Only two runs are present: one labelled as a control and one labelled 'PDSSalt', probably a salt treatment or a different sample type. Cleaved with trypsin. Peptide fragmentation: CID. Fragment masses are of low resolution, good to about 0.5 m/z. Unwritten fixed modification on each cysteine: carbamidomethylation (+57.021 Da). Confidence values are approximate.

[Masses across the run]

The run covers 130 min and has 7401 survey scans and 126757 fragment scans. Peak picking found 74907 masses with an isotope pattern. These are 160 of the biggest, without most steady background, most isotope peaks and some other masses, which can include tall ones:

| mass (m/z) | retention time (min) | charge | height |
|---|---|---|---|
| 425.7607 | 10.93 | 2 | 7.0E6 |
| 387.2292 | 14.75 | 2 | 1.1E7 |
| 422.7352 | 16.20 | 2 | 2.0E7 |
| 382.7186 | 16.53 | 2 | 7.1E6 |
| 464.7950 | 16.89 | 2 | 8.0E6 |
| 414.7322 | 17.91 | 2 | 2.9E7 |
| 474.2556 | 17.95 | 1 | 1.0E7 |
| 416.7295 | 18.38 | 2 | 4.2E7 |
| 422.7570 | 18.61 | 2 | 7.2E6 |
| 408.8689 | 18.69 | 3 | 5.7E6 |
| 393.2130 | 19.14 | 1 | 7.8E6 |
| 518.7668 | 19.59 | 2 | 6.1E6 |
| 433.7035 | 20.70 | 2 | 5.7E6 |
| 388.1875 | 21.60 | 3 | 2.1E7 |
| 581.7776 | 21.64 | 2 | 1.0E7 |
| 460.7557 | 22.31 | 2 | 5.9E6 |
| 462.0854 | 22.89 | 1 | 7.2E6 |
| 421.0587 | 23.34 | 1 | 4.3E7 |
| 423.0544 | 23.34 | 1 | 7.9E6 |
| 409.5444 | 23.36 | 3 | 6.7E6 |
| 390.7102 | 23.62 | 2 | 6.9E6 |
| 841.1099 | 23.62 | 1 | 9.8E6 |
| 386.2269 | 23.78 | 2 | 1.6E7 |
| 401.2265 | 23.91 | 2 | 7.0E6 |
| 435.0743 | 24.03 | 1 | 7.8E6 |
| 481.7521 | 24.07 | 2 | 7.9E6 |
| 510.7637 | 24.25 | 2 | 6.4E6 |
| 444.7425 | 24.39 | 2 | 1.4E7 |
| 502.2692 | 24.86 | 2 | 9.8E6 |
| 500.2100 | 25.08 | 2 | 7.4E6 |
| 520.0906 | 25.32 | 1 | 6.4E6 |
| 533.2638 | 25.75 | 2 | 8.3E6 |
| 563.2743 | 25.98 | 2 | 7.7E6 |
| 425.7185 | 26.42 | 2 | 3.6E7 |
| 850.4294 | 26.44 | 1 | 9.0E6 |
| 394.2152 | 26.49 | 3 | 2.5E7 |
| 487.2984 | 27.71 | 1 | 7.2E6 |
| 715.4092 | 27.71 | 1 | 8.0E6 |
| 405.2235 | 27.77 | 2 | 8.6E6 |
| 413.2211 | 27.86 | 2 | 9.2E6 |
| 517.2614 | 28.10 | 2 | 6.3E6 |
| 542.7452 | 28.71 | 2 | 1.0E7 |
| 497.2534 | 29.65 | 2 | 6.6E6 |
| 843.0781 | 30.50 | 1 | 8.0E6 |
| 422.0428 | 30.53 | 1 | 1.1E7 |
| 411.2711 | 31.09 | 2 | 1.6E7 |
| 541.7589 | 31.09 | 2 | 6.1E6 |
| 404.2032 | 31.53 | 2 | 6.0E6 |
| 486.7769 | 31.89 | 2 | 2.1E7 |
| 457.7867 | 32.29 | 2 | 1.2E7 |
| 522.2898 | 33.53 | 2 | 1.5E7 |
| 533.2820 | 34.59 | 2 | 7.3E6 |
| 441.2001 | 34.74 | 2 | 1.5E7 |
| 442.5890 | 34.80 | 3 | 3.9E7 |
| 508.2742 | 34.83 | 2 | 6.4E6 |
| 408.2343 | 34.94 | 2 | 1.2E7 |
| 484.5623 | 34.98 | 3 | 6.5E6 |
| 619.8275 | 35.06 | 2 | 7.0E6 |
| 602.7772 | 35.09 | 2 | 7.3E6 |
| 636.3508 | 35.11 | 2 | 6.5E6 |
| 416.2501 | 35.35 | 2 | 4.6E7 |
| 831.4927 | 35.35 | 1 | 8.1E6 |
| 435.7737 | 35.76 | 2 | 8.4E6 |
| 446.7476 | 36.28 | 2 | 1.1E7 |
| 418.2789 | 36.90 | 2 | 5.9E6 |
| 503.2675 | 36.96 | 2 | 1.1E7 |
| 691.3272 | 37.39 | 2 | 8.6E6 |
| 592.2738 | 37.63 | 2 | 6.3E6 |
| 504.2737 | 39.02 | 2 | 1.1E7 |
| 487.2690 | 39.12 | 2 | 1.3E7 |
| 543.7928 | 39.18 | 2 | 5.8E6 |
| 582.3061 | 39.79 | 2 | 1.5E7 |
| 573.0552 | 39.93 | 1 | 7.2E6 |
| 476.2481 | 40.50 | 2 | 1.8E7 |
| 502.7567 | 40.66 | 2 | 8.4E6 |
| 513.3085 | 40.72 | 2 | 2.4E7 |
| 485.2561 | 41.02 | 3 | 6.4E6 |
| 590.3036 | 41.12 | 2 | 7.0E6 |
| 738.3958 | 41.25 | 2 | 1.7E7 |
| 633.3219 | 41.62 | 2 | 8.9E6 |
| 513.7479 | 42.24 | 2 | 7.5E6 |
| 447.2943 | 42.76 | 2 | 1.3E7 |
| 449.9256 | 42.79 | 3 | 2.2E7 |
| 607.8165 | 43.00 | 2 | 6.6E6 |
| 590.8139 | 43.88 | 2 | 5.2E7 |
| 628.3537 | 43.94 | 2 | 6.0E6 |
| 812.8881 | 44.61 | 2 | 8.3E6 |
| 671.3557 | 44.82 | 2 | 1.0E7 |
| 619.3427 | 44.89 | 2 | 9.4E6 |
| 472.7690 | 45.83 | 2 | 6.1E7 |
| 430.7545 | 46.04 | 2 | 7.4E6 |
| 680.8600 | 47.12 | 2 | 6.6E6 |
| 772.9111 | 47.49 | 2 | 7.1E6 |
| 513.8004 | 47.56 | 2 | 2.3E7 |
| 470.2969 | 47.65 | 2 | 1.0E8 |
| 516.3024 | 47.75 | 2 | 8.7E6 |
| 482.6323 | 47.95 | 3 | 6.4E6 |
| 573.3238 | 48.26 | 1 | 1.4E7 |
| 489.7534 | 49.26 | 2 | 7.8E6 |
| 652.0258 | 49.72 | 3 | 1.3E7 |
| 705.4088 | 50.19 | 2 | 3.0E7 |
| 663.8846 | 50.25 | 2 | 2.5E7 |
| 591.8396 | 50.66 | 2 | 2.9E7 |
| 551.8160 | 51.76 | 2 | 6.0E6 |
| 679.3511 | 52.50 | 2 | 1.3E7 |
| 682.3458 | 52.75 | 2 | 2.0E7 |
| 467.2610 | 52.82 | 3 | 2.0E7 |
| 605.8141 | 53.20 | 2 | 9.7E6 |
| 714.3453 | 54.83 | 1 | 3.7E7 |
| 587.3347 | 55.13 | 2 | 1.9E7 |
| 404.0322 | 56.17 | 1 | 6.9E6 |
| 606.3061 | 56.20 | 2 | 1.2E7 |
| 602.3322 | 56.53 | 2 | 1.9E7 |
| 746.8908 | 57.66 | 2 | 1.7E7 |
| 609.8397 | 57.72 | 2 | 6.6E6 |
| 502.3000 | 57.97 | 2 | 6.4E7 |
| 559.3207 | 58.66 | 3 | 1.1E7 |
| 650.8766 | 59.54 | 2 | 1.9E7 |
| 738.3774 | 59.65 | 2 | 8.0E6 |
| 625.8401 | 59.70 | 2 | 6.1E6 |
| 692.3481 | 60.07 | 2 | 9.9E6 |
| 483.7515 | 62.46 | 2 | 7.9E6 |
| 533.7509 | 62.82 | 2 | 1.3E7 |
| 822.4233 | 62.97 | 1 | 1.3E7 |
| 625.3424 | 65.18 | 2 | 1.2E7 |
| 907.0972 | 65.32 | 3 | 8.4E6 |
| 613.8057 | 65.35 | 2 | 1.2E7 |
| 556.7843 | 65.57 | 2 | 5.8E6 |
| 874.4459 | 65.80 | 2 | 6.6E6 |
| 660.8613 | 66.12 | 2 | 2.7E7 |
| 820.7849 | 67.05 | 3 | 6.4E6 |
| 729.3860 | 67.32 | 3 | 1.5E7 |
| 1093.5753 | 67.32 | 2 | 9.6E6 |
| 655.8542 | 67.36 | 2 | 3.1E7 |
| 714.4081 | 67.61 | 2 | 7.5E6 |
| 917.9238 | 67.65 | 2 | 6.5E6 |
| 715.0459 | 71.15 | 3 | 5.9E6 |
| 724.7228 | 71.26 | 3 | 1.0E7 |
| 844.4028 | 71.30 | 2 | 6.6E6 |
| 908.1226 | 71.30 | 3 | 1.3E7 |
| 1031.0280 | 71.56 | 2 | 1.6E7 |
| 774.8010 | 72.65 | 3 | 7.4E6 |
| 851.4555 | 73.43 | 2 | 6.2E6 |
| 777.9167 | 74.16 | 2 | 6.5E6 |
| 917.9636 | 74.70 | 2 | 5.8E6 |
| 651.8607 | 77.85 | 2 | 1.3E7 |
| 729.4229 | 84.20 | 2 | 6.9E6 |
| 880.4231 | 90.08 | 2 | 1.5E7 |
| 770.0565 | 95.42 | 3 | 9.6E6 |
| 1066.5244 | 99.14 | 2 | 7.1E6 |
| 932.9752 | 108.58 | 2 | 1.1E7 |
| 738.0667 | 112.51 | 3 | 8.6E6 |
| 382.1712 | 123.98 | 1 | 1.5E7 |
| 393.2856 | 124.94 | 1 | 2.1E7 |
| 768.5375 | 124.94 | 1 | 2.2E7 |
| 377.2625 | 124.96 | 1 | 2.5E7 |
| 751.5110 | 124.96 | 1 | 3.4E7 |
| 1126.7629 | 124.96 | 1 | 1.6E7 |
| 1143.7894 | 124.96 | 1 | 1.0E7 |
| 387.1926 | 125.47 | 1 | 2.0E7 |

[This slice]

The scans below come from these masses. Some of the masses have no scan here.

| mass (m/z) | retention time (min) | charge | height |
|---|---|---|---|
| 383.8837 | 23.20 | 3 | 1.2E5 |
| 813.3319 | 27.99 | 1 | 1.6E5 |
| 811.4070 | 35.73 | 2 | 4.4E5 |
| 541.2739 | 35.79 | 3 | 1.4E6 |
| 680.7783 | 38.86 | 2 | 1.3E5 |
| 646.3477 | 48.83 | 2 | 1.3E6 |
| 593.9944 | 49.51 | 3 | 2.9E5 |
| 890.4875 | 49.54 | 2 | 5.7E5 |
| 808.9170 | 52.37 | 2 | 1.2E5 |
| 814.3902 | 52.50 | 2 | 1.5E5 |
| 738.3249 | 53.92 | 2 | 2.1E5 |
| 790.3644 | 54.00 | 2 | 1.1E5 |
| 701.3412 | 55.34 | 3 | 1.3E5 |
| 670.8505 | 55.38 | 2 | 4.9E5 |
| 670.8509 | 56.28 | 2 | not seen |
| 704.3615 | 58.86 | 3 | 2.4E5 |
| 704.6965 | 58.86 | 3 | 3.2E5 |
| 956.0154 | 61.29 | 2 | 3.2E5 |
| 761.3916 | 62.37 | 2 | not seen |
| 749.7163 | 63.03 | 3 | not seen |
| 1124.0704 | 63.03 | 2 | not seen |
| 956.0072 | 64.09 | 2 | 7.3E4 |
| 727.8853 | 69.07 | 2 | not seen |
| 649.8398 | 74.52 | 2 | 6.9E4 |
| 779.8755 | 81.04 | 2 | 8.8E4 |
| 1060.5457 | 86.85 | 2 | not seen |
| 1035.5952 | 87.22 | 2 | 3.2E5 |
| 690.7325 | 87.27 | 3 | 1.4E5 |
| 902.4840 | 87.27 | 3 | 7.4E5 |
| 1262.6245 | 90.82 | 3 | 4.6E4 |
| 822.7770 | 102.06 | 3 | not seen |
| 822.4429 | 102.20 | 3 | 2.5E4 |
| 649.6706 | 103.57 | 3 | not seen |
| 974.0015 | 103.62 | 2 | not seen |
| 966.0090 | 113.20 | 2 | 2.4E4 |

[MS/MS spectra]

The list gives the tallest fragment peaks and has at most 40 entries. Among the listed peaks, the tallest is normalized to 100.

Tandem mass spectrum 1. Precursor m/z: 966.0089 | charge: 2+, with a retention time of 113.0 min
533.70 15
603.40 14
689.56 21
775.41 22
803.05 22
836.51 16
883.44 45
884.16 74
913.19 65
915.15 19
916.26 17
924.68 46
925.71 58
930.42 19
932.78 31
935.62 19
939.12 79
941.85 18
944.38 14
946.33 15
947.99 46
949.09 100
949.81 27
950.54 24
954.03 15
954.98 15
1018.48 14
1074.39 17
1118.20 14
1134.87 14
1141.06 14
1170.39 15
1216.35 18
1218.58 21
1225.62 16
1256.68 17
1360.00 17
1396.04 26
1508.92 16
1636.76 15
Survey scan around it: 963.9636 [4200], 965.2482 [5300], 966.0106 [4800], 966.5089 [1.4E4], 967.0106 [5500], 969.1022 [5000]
Putative peptide: SEPSLAQTVQQLLLQEF
Confidence: 90%
Matched peaks: y8 (1018.48) | y10 (1218.58) | b9 (913.19) | b14 (1508.92) | b15 (1636.76)

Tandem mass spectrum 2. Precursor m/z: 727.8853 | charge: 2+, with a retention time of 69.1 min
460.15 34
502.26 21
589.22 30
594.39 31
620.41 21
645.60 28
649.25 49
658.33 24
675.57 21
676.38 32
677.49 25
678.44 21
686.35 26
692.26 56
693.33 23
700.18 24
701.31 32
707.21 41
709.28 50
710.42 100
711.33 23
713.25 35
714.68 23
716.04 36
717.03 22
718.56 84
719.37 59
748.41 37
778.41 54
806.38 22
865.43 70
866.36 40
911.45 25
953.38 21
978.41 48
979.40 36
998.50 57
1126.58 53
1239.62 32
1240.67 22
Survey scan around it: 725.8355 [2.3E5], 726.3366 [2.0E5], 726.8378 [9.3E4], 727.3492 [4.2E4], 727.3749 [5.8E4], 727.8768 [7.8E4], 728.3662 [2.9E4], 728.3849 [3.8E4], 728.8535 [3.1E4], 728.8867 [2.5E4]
Putative peptide: SQIQSYVFDVIR
Confidence: 99%
Matched peaks: y4 (502.26) | y5 (649.25) | y6 (748.41) | y7 (911.45) | y8 (998.50) | y9 (1126.58) | y10 (1239.62) | y10²⁺ (620.41) | b6 (707.21) | b7 (806.38) | b8 (953.38) | y11-H2O²⁺ (675.57) | precursor-H2O²⁺ (718.56) | y10+i (1240.67)

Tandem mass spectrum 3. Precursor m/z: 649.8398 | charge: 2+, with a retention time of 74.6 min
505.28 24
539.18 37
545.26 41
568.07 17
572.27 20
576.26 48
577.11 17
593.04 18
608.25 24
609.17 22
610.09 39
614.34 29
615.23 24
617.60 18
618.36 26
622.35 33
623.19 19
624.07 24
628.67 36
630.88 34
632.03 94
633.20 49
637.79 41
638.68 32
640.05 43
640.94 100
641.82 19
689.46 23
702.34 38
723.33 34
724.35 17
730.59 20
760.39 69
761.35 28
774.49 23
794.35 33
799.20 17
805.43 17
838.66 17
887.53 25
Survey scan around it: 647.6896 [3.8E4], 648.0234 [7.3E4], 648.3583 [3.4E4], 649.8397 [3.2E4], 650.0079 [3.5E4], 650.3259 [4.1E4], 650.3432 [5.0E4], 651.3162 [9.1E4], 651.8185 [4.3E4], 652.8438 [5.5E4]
Putative peptide: (pyro)-QNEAIALAWATK
Confidence: 90%
Matched peaks: y4 (505.28) | y5 (576.26) | y6 (689.46) | y7 (760.39) | b5 (539.18) | b7 (723.33) | b8 (794.35) | precursor-H2O²⁺ (640.94) | y5+i (577.11) | b7+i (724.35) | y7+i (761.35)

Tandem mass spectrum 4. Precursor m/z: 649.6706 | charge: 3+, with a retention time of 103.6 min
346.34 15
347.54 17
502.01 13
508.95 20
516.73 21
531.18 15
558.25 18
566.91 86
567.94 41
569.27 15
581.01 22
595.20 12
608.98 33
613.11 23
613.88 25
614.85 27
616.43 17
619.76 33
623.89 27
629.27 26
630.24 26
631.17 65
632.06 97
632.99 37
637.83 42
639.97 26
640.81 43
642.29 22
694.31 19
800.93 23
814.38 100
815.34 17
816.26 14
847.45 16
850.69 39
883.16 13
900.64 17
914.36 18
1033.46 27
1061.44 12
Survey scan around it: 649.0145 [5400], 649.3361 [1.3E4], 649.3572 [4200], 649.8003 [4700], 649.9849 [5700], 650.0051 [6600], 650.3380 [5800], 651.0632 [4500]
Putative peptide: DMVDVLLQFAGDPGLEVK with an M+1 precursor
Confidence: 99%
Matched peaks: y6 (642.29) | y8 (814.38) | y10²⁺ (516.73) | y11²⁺ (581.01) | y12²⁺ (637.83) | y13²⁺ (694.31) | y15²⁺ (800.93) | y16²⁺ (850.69) | b3 (346.34) | b8 (914.36) | b9 (1061.44) | b9²⁺ (531.18) | b10²⁺ (566.91) | b11²⁺ (595.20) | b17²⁺ (900.64) | y8+i (815.34)

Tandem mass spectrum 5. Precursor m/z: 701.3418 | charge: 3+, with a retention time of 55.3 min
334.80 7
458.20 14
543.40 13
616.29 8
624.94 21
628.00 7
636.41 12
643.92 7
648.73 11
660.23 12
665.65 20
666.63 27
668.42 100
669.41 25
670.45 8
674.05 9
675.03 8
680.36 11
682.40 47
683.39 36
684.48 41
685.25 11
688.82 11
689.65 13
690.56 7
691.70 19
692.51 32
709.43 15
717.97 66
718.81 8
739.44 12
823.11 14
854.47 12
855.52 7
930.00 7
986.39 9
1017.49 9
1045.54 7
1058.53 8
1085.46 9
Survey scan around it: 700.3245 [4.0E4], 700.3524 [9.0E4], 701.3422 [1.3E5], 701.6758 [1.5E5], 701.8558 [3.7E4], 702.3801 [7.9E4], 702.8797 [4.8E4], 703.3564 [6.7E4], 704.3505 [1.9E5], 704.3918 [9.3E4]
Putative peptide: NECINHAFVYDAPLPVSR
Confidence: 90%
Matched peaks: y4 (458.20) | y6 (668.42) | y6²⁺ (334.80) | y7 (739.44) | y8 (854.47) | y9 (1017.49) | y16²⁺ (930.00) | b8 (986.39) | b9 (1085.46) | b9²⁺ (543.40) | b10²⁺ (624.94) | b11²⁺ (682.40) | b12²⁺ (717.97) | b14²⁺ (823.11) | y6+i (669.41) | y8+i (855.52)

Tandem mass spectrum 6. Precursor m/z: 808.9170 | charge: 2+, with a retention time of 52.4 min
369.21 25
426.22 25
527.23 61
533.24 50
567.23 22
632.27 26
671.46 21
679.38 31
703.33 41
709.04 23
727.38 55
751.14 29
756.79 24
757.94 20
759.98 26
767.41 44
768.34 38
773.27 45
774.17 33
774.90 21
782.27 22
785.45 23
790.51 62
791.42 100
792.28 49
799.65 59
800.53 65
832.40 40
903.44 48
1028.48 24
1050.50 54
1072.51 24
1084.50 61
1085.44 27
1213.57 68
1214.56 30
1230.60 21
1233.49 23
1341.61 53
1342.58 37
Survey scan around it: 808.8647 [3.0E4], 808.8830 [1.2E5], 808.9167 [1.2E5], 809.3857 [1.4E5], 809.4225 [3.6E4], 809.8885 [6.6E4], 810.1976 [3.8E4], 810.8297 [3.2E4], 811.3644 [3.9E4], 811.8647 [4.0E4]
Putative peptide: VTWTDTSVTVTGPPR
Confidence: 99%
Matched peaks: y4 (426.22) | y5 (527.23) | y7 (727.38) | y12 (1230.60) | y13²⁺ (709.04) | b7 (791.42) | b7-H2O (773.27) | b10-H2O (1072.51) | y3 or b3-H2O (369.21) | precursor-H2O²⁺ (799.65) | b7+i (792.28)

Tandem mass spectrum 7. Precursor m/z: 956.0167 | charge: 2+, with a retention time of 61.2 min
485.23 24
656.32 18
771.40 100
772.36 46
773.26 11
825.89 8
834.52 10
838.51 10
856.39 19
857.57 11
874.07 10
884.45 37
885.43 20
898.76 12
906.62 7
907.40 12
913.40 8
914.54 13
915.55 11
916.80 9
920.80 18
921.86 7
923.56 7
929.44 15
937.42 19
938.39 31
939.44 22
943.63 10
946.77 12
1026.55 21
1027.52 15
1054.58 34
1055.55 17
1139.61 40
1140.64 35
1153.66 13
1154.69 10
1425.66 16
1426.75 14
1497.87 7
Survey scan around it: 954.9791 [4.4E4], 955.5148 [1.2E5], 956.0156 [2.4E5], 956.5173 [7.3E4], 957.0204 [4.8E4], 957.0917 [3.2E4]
Putative peptide: LEGIESEVVALN(deam)GNPQLK
Confidence: 80%
Matched peaks: y4 (485.23) | y6 (656.32) | y7 (771.40) | y8 (884.45) | y10 (1054.58) | y11 (1153.66) | b14 (1426.75) | y16-H2O²⁺ (825.89) | b9-H2O (938.39) | y7+i (772.36) | y8+i (885.43) | b9-H2O+i (939.44) | y10+i (1055.55) | y11+i (1154.69)

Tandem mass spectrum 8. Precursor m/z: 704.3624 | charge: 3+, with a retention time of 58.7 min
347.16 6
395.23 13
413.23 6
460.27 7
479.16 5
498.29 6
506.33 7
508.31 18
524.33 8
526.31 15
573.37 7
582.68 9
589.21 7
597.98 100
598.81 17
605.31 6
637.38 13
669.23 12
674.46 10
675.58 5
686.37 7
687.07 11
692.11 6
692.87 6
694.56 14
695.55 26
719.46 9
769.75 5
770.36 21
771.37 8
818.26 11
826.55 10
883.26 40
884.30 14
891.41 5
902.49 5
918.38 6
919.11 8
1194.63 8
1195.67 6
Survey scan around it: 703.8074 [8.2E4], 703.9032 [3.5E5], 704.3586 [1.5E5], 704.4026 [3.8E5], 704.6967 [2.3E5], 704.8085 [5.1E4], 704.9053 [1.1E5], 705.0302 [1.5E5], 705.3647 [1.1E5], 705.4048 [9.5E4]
Putative peptide: AHAVCGPVVSCADITLLATR
Confidence: 90%
Matched peaks: y4 (460.27) | y5 (573.37) | y6 (674.46) | y8 (902.49) | b9 (891.41) | b12²⁺ (605.31) | b14²⁺ (719.46) | b16²⁺ (826.55) | b17²⁺ (883.26) | b18²⁺ (918.38) | y6+i (675.58)

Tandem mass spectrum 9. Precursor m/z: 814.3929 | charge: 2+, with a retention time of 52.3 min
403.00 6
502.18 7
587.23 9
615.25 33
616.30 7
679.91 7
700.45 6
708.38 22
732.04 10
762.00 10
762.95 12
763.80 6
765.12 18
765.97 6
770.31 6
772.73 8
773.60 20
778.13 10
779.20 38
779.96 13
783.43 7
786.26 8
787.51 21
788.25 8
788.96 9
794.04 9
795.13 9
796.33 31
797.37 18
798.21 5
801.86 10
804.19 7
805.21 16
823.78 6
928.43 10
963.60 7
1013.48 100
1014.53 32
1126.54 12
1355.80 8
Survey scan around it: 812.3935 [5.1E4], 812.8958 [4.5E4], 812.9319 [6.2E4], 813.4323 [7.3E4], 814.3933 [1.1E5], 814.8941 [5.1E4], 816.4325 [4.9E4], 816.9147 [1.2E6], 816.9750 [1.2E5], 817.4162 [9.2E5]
Putative peptide: VLCELPESYQAYR
Confidence: 99%
Matched peaks: y5 (700.45) | y6 (787.51) | y8 (1013.48) | y9 (1126.54) | y11²⁺ (708.38) | y12²⁺ (765.12) | b4 (502.18) | b5 (615.25) | b8 (928.43) | y6-NH3 (770.31) | a5 (587.23) | precursor-H2O²⁺ (805.21) | b5+i (616.30) | y8+i (1014.53)

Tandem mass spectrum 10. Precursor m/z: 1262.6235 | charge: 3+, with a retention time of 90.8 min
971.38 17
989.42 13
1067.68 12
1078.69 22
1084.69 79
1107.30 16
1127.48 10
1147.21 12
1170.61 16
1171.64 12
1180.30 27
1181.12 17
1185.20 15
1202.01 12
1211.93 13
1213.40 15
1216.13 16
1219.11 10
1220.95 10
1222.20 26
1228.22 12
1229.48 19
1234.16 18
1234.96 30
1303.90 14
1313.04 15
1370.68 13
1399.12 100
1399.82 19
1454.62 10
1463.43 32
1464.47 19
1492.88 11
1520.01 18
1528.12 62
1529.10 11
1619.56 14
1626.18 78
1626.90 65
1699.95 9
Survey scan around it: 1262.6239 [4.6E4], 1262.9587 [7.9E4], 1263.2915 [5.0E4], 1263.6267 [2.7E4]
Putative peptide: EFEEPVEEGDGNIQSLALGALDNSFLVGDSGIHVVK with an M+1 precursor
Confidence: 80%
Competing matches: EFEEPVEEGDGN(deam)IQSLALGALDNSFLVGDSGIHVVK (confidence 5%)
Matched peaks (best match): y16 (1699.95) | y26²⁺ (1313.04) | y27²⁺ (1370.68) | y28²⁺ (1399.12) | y29²⁺ (1463.43) | y30²⁺ (1528.12) | y32²⁺ (1626.18) | y32³⁺ (1084.69) | y33³⁺ (1127.48) | b8 (989.42) | b8-H2O or y19²⁺ (971.38) | y23²⁺ or y34³⁺ (1170.61)

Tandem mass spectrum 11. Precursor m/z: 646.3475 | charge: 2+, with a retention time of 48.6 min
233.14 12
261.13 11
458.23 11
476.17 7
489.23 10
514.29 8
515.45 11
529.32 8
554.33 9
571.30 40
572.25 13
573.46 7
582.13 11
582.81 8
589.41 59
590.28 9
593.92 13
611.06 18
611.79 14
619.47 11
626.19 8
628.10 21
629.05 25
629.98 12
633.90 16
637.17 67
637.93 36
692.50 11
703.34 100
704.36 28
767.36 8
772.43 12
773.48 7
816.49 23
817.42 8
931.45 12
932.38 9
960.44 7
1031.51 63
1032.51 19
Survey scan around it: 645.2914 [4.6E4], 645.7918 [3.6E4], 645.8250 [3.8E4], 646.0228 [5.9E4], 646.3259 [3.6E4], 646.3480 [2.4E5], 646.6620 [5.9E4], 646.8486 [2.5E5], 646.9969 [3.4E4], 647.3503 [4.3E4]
Putative peptide: IFGGTIPGTVSDK
Confidence: 90%
Matched peaks: y7 (703.34) | y8 (816.49) | y11 (1031.51) | b2 (261.13) | b5 (476.17) | b6 (589.41) | b5-H2O (458.23) | b6-H2O (571.30) | a2 (233.14) | precursor-H2O²⁺ (637.17) | b6-H2O+i (572.25) | b6+i (590.28) | y7+i (704.36) | y8+i (817.42) | y11+i (1032.51)

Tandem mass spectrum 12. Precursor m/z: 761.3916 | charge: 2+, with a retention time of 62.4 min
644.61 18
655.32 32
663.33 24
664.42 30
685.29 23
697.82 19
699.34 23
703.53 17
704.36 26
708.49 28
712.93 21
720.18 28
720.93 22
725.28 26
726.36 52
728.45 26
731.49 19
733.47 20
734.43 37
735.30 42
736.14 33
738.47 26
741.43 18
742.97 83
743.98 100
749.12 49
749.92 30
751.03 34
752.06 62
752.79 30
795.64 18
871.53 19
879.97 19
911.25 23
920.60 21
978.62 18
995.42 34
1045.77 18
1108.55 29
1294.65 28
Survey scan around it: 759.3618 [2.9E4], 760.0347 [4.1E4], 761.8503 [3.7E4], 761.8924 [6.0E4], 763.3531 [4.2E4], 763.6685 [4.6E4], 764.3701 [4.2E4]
Putative peptide: NISVLTEEFNEVK
Confidence: 45%
Matched peaks: y8 (995.42) | y9 (1108.55) | y11 (1294.65) | y12²⁺ (704.36) | precursor-H2O²⁺ (752.06)

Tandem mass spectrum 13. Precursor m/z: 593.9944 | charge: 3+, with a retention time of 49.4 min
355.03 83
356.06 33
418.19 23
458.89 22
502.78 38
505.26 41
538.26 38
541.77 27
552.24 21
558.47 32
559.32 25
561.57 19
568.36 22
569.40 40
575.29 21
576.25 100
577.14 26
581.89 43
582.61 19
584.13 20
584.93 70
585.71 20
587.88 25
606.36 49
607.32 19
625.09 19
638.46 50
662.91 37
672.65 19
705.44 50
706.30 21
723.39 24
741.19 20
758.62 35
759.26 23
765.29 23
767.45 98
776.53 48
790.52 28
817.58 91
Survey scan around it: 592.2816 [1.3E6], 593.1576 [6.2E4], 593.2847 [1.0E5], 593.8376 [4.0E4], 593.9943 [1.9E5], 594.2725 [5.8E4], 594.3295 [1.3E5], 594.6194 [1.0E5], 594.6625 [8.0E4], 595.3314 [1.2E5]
Putative peptide: LSVSTVSSSGVAVTSTAVK
Confidence: 90%
Matched peaks: y4 (418.19) | y5 (505.26) | y6 (606.36) | y7 (705.44) | y8 (776.53) | y16²⁺ (741.19) | y17²⁺ (790.52) | b11²⁺ (502.78) | b12²⁺ (538.26) | b13²⁺ (587.88) | b14²⁺ (638.46) | b18²⁺ (817.58) | b16-H2O²⁺ (723.39) | y6+i (607.32) | y7+i (706.30)

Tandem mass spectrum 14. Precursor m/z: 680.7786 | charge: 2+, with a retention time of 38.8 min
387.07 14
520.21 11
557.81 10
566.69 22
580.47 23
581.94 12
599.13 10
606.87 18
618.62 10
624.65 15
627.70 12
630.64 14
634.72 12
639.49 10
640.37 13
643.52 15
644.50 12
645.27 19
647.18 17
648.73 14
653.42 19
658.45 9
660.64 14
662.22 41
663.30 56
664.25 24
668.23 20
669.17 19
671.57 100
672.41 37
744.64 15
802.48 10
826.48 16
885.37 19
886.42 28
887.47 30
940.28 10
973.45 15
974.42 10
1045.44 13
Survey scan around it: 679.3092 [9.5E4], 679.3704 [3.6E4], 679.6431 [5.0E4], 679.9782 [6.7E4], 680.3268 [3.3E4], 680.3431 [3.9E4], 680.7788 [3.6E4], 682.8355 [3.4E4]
Putative peptide: LDSCSDYVMDR
Confidence: 99%
Matched peaks: y4 (520.21) | y7 (885.37) | y8 (1045.44) | y9²⁺ (566.69) | b8 (940.28) | precursor-H2O²⁺ (671.57)

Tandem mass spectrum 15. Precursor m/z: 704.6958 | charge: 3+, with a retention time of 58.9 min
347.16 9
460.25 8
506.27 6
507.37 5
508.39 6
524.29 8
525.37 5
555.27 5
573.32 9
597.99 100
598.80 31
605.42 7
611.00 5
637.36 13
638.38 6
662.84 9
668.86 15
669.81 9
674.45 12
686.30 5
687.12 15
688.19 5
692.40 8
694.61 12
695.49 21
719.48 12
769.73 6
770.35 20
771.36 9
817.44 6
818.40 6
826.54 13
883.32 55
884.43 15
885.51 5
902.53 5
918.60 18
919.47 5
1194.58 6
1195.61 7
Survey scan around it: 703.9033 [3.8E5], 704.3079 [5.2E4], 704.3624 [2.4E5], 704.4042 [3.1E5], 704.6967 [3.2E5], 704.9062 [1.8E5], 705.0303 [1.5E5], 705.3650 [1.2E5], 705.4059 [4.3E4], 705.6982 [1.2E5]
Putative peptide: AHAVCGPVVSCADITLLATR with an M+1 precursor
Confidence: 90%
Matched peaks: y3 (347.16) | y4 (460.25) | y5 (573.32) | y6 (674.45) | y8 (902.53) | y11²⁺ (611.00) | b12²⁺ (605.42) | b13²⁺ (662.84) | b14²⁺ (719.48) | b15²⁺ (769.73) | b16²⁺ (826.54) | b17²⁺ (883.32) | b18²⁺ (918.60) | y5-H2O (555.27) | b16-H2O²⁺ (817.44)

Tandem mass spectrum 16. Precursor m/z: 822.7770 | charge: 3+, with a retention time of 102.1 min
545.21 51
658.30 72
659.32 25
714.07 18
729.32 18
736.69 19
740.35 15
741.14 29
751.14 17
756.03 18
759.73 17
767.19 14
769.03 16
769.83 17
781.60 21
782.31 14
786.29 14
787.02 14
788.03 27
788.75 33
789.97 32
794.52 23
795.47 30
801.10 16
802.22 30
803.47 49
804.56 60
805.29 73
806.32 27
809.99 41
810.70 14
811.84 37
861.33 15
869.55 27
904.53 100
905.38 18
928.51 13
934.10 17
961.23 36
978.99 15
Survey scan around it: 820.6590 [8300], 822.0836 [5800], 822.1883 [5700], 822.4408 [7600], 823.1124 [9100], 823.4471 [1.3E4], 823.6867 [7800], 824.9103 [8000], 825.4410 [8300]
Putative peptide: TIEVGVFTGYSLLATALALPEDGK with an M+1 precursor
Confidence: 60%
Matched peaks: y5 (545.21) | y6 (658.30) | y7 (729.32) | y15²⁺ (781.60) | y16²⁺ (809.99) | y18²⁺ (934.10) | b19²⁺ (961.23) | b16-H2O²⁺ (803.47) | b9 or b18²⁺ (904.53) | y6+i (659.32)

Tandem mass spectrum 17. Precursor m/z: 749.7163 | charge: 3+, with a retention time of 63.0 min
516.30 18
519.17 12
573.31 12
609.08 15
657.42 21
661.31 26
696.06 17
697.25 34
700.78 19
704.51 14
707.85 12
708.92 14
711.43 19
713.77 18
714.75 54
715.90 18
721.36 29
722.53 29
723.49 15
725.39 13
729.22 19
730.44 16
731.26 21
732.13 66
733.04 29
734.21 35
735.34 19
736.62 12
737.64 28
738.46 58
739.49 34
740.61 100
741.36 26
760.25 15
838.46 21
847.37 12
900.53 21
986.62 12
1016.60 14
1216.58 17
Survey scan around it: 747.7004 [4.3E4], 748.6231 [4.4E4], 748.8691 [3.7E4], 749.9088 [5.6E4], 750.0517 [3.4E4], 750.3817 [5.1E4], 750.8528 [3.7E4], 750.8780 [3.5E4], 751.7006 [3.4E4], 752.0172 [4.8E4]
Putative peptide: LLNFQLSNTANPSLGSASEAGR
Confidence: 90%
Matched peaks: y5 (519.17) | y8 (734.21) | y9 (847.37) | y11²⁺ (516.30) | y12²⁺ (573.31) | y16²⁺ (760.25) | b6 (729.22) | b12²⁺ (657.42) | b13²⁺ (700.78) | b6-H2O (711.43) | b11²⁺ or y13²⁺ (609.08) | b11 or y13 (1216.58) | y8+i (735.34)

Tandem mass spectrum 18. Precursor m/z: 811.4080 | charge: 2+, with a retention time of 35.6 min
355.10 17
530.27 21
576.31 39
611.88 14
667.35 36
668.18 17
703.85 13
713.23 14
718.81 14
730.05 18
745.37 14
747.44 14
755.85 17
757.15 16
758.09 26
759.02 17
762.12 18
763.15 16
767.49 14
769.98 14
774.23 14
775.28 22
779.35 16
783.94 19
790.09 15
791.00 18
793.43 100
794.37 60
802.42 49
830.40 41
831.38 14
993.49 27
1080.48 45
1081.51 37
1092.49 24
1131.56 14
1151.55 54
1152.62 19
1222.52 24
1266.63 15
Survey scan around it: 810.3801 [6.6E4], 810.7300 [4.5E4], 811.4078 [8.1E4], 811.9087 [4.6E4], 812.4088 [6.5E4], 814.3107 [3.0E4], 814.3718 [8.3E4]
Putative peptide: ANTLAASYYHQVQR
Confidence: 99%
Matched peaks: y4 (530.27) | y5 (667.35) | y6 (830.40) | y7 (993.49) | y8 (1080.48) | y9 (1151.55) | y9²⁺ (576.31) | y10 (1222.52) | y10²⁺ (611.88) | y12²⁺ (718.81) | b10 (1092.49) | b8-NH3 (775.28) | precursor-H2O²⁺ (802.42) | y5+i (668.18) | y6+i (831.38) | y8+i (1081.51) | y9+i (1152.62)

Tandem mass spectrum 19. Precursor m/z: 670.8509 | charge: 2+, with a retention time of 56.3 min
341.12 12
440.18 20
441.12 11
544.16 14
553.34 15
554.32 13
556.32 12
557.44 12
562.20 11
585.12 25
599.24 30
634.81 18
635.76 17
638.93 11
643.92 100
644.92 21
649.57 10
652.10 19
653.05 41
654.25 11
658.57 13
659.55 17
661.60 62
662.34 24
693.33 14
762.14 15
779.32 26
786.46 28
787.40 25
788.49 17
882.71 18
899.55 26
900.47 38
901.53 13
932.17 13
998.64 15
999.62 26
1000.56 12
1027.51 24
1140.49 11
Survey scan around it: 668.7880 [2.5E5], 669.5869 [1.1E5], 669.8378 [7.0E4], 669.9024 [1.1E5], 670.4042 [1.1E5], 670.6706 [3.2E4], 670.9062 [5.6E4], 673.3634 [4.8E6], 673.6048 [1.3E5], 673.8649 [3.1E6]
Putative peptide: SLITFSTEVDTK
Confidence: 90%
Matched peaks: y7 (779.32) | y9 (1027.51) | y10 (1140.49) | b5 (562.20) | precursor-H2O²⁺ (661.60)

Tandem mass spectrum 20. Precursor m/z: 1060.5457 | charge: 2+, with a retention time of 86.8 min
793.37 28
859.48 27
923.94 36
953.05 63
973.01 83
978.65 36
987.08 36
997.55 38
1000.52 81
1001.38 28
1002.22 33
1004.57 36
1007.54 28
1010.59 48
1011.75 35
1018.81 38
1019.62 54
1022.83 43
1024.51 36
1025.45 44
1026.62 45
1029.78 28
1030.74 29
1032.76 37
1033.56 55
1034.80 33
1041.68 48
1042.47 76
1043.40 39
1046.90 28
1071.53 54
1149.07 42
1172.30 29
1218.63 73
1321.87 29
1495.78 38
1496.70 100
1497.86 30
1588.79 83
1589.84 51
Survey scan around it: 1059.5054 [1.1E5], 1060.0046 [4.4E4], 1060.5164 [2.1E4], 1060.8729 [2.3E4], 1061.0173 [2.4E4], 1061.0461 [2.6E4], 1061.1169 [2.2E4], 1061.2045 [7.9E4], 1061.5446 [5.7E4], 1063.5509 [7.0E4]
Putative peptide: TSASGQPTLEELLDIYNIR
Confidence: 60%
Matched peaks: y6 (793.37) | y8 (1019.62) | y13 (1588.79) | y13+i (1589.84)

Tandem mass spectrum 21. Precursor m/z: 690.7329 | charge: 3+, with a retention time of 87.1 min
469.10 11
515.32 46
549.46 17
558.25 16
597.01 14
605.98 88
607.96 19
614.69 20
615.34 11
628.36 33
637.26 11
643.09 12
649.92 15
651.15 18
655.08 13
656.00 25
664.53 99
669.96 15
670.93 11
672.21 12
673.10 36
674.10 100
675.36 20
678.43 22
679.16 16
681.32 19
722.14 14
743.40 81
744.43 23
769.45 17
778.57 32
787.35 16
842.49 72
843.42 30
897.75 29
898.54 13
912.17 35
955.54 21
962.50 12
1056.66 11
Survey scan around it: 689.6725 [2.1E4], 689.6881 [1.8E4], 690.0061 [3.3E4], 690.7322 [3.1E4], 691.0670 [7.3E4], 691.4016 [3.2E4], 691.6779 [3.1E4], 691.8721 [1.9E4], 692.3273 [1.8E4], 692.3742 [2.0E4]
Putative peptide: IYSPNVLNITLVDLPGITK
Confidence: 99%
Matched peaks: y5 (515.32) | y6 (628.36) | y7 (743.40) | y8 (842.49) | y9 (955.54) | y10 (1056.66) | y17²⁺ (897.75) | b7 (787.35) | b11²⁺ (615.34) | b12²⁺ (664.53) | b13²⁺ (722.14) | b14²⁺ (778.57) | b17²⁺ (912.17) | b18²⁺ (962.50) | b10-H2O²⁺ (549.46) | b11-H2O²⁺ (605.98) | b10²⁺ or b5-NH3 (558.25) | b14-H2O²⁺ or b7-H2O (769.45) | y7+i (744.43) | y8+i (843.42)

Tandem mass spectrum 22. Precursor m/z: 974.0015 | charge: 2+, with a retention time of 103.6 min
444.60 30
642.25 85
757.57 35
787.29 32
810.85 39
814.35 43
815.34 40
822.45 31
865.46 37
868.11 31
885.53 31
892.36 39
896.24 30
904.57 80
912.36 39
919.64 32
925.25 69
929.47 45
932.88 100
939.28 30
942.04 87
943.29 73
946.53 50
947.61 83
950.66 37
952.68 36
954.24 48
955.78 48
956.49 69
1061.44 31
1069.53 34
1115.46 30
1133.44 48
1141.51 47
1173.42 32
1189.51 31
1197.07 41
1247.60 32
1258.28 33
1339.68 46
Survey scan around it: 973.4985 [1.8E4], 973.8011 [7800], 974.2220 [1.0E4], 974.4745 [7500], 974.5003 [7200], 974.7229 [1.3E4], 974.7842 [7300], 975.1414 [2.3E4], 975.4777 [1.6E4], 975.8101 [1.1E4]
Putative peptide: DMVDVLLQFAGDPGLEVK with an M+1 precursor
Confidence: 60%
Matched peaks: y6 (642.25) | y7 (757.57) | y8 (814.35) | y9 (885.53) | b9 (1061.44) | b11 (1189.51) | b8-H2O (896.24)

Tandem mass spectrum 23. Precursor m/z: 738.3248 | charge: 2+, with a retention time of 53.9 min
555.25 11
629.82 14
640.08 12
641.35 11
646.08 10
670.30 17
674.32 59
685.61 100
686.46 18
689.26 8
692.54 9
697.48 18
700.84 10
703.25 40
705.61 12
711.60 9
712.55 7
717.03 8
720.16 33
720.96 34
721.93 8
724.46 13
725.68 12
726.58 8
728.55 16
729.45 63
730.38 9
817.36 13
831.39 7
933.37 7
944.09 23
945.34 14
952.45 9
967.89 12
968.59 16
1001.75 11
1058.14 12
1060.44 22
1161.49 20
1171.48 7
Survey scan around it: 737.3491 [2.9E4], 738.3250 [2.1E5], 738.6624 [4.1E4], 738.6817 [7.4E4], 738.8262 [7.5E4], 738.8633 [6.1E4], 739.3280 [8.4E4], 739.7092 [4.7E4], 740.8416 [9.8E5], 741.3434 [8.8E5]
Putative peptide: GAWTDQFDSYGTK
Confidence: 99%
Matched peaks: y5 (555.25) | y6 (670.30) | y7 (817.36) | y8 (945.34) | y9 (1060.44) | y10 (1161.49) | y11²⁺ (674.32) | b10 (1171.48) | b6-H2O (641.35) | precursor-H2O²⁺ (729.45)

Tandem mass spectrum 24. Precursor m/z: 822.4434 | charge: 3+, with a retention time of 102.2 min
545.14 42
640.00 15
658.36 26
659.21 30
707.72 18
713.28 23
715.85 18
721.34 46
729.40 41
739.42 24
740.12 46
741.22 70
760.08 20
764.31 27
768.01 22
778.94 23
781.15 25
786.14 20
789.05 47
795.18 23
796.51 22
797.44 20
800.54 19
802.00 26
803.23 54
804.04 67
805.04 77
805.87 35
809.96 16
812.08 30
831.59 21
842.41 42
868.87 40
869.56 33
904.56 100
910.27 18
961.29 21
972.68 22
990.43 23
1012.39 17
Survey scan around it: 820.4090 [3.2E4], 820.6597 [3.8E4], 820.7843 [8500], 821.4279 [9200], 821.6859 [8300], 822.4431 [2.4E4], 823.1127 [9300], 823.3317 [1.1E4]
Putative peptide: TIEVGVFTGYSLLATALALPEDGK
Confidence: 90%
Matched peaks: y5 (545.14) | y6 (658.36) | y7 (729.40) | y8 (842.41) | y16²⁺ (809.96) | y20²⁺ (1012.39) | b17²⁺ (868.87) | b19²⁺ (961.29) | b9 or b18²⁺ (904.56)

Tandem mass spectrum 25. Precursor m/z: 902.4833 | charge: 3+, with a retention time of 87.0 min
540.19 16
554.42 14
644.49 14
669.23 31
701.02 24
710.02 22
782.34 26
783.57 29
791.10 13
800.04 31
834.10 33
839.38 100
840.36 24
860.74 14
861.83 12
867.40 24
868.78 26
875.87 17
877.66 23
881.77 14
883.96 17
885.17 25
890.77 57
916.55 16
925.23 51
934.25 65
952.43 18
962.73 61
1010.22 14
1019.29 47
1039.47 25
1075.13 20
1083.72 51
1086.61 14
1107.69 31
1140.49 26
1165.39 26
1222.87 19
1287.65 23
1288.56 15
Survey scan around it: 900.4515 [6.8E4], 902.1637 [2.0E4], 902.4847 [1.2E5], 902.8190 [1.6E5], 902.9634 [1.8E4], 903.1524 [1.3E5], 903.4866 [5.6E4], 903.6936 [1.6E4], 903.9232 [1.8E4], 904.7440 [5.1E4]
Putative peptide: LLSRPDVVNLPTIFTSLGLEYDDK
Confidence: 99%
Matched peaks: y4 (540.19) | y5 (669.23) | y6 (782.34) | y7 (839.38) | y8 (952.43) | y9 (1039.47) | y10 (1140.49) | y14²⁺ (800.04) | b10 (1107.69) | b10²⁺ (554.42) | b13²⁺ (710.02) | b14²⁺ (783.57) | b15²⁺ (834.10) | b16²⁺ (877.66) | b17²⁺ (934.25) | b18²⁺ (962.73) | b19²⁺ (1019.29) | b20²⁺ (1083.72) | b21²⁺ (1165.39) | b22²⁺ (1222.87) | b17-H2O²⁺ (925.23) | b19-H2O²⁺ (1010.22) | y11²⁺ or b12-H2O²⁺ (644.49) | y12²⁺ or b13-H2O²⁺ (701.02) | y7+i (840.36)

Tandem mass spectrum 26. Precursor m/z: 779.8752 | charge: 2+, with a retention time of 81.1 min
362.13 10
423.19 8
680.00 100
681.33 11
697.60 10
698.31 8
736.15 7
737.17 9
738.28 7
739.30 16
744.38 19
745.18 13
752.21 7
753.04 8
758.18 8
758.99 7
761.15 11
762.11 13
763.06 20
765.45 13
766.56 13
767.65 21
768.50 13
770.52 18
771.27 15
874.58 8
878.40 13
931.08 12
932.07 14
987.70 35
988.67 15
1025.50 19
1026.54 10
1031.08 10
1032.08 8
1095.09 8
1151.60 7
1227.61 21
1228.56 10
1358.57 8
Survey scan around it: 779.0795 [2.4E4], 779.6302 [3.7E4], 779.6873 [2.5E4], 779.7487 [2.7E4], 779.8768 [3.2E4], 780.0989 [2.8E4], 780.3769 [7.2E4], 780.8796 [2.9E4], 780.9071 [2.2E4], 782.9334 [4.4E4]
Putative peptide: SIMN(deam)SFINDIFEK
Confidence: 95%
Matched peaks: y3 (423.19) | y6 (765.45) | y7 (878.40) | y8 (1025.50) | y10 (1227.61) | y11 (1358.57) | y11²⁺ (680.00) | b6 (681.33) | y8+i (1026.54) | y10+i (1228.56)

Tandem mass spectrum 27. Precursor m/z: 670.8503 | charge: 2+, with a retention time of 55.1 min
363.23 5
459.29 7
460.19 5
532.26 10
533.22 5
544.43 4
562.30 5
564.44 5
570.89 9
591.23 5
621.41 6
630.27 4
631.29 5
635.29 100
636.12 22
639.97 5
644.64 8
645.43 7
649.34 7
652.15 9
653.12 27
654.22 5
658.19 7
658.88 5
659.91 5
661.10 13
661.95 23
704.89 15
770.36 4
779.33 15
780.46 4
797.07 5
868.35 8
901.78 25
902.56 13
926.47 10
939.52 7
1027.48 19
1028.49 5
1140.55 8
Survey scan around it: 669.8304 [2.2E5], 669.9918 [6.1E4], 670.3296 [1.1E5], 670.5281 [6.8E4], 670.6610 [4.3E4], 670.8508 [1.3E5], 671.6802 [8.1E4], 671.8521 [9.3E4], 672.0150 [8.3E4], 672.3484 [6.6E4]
Same precursor as scan 19. Recurring here: scan 19's b5, y7, y9 and y10.
Putative peptide: SLITFSTEVDTK
Confidence: 99%
Matched peaks: y3 (363.23) | y5 (591.23) | y7 (779.33) | y8 (926.47) | y9 (1027.48) | y10 (1140.55) | y10²⁺ (570.89) | b5 (562.30) | b6 (649.34) | b5-H2O (544.43) | b6-H2O (631.29) | a6 (621.41) | precursor-H2O²⁺ (661.95) | y7+i (780.46) | y9+i (1028.49)

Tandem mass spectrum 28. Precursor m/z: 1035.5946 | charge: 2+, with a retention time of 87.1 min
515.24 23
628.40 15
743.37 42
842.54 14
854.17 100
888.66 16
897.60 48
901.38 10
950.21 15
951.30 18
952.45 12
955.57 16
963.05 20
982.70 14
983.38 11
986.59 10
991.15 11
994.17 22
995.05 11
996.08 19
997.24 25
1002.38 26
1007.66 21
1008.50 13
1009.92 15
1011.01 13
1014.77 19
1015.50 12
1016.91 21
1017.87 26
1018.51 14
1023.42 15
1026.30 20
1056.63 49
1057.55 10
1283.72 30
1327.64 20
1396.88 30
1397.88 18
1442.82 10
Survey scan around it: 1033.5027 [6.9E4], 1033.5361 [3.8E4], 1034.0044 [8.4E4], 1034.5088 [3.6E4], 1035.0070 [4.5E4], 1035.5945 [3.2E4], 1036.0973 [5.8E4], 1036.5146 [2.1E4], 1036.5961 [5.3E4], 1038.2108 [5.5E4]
The same neutral mass as scan 21, at another charge and at about the same time. The peaks in common include that scan's y5, y6, y7, y8, y9, y10 and y17²⁺.
Putative peptide: IYSPNVLNITLVDLPGITK
Confidence: 99%
Matched peaks: y5 (515.24) | y6 (628.40) | y7 (743.37) | y8 (842.54) | y9 (955.57) | y10 (1056.63) | y12 (1283.72) | y13 (1396.88) | y16²⁺ (854.17) | y17²⁺ (897.60) | b8 (901.38) | b12 (1327.64) | b13 (1442.82) | a9 (986.59) | y10+i (1057.55) | y13+i (1397.88)

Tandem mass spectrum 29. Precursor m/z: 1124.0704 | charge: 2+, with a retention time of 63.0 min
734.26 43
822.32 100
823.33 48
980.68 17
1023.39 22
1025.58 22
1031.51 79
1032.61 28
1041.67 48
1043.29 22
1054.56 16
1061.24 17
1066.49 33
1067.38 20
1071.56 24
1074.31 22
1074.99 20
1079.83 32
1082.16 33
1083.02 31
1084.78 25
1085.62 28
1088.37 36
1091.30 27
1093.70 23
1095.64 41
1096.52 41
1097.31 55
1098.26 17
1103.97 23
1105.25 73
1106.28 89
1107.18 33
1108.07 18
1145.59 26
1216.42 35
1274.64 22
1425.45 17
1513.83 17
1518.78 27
Putative peptide: LLNFQLSNTANPSLGSASEAGR
Confidence: 90%
Matched peaks: y8 (734.26) | y12 (1145.59) | y13 (1216.42) | y16 (1518.78) | b14 (1513.83) | b10-NH3 (1085.62) | y11 or b9 (1031.51)

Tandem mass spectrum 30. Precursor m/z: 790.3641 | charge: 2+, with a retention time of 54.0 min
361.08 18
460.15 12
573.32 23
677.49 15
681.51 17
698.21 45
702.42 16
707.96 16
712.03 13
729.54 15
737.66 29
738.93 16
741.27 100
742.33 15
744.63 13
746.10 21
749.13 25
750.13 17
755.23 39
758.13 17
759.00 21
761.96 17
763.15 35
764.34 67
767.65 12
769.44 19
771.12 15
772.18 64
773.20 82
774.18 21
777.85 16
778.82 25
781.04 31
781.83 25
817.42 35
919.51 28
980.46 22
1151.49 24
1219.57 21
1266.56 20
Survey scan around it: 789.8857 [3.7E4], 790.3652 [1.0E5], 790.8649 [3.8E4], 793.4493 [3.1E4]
Putative peptide: ALEDGNYDELVDAR
Confidence: 99%
Matched peaks: y3 (361.08) | y4 (460.15) | y5 (573.32) | y6 (702.42) | y7 (817.42) | y8 (980.46) | y10 (1151.49) | y11 (1266.56) | y12²⁺ (698.21) | y13²⁺ (755.23) | b11 (1219.57) | precursor-H2O²⁺ (781.04)

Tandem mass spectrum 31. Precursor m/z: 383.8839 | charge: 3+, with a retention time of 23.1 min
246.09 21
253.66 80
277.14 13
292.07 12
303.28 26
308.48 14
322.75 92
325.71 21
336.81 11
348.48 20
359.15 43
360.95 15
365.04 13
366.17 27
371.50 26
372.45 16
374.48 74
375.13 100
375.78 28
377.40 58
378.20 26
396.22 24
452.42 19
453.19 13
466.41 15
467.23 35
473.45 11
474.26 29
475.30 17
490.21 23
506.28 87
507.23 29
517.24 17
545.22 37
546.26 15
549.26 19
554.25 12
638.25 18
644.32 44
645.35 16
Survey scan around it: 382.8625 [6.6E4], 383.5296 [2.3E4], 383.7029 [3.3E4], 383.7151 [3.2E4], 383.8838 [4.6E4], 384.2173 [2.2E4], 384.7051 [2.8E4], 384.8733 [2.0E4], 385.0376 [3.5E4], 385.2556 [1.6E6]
Putative peptide: KGSGGSAVFIAR
Confidence: 90%
Matched peaks: y2 (246.09) | y3 (359.15) | y4 (506.28) | y4²⁺ (253.66) | y5²⁺ (303.28) | b7 (545.22) | b8 (644.32) | b8²⁺ (322.75) | b9²⁺ (396.22) | y4+i (507.23) | b7+i (546.26) | b8+i (645.35)

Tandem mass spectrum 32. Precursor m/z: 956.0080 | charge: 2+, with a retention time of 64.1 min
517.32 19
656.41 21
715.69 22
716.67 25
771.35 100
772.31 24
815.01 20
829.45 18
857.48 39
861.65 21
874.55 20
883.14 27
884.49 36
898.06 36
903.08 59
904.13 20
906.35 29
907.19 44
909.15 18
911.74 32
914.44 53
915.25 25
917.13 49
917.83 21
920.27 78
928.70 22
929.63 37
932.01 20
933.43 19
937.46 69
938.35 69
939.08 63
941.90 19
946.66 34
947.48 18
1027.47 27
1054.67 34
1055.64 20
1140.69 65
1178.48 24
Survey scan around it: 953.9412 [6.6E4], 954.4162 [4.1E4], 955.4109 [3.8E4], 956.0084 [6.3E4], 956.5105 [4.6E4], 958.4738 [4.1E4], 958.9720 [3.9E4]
Putative peptide: LEGIESEVVALN(deam)GNPQLK
Confidence: 35%
Matched peaks: y6 (656.41) | y7 (771.35) | y8 (884.49) | y10 (1054.67) | b8 (857.48) | b10 (1027.47) | b11 (1140.69) | a8 (829.45) | y7+i (772.31) | y10+i (1055.64)

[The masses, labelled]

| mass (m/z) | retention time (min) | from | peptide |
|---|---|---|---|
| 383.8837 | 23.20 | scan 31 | KGSGGSAVFIAR |
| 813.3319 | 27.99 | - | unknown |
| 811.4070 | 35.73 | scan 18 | ANTLAASYYHQVQR |
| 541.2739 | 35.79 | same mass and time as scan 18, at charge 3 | ANTLAASYYHQVQR |
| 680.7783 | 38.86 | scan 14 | LDSCSDYVMDR |
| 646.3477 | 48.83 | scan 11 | IFGGTIPGTVSDK |
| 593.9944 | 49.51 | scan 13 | LSVSTVSSSGVAVTSTAVK |
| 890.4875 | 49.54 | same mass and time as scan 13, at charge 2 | LSVSTVSSSGVAVTSTAVK |
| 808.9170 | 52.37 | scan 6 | VTWTDTSVTVTGPPR |
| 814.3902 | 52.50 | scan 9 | VLCELPESYQAYR |
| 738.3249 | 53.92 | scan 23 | GAWTDQFDSYGTK |
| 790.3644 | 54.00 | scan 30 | ALEDGNYDELVDAR |
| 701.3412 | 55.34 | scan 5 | NECINHAFVYDAPLPVSR |
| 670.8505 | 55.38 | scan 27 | SLITFSTEVDTK |
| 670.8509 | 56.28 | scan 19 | SLITFSTEVDTK |
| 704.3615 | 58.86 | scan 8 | AHAVCGPVVSCADITLLATR |
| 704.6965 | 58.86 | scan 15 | AHAVCGPVVSCADITLLATR with an M+1 precursor |
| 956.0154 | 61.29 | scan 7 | LEGIESEVVALN(deam)GNPQLK (uncertain) |
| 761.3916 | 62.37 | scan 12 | NISVLTEEFNEVK (only a guess) |
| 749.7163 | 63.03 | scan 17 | LLNFQLSNTANPSLGSASEAGR |
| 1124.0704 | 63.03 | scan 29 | LLNFQLSNTANPSLGSASEAGR |
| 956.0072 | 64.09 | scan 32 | LEGIESEVVALN(deam)GNPQLK (only a guess) |
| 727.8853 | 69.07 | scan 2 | SQIQSYVFDVIR |
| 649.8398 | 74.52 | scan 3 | (pyro)-QNEAIALAWATK |
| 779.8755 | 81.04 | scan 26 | SIMN(deam)SFINDIFEK |
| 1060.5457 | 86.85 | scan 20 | TSASGQPTLEELLDIYNIR (uncertain) |
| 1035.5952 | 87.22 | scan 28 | IYSPNVLNITLVDLPGITK |
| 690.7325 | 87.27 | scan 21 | IYSPNVLNITLVDLPGITK |
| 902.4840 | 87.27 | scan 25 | LLSRPDVVNLPTIFTSLGLEYDDK |
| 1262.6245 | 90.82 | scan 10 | EFEEPVEEGDGNIQSLALGALDNSFLVGDSGIHVVK with an M+1 precursor (uncertain) |
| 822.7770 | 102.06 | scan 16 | TIEVGVFTGYSLLATALALPEDGK with an M+1 precursor (uncertain) |
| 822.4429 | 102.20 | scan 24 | TIEVGVFTGYSLLATALALPEDGK |
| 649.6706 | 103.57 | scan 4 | DMVDVLLQFAGDPGLEVK with an M+1 precursor |
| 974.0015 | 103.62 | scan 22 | DMVDVLLQFAGDPGLEVK with an M+1 precursor (uncertain) |
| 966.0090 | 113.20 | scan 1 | SEPSLAQTVQQLLLQEF |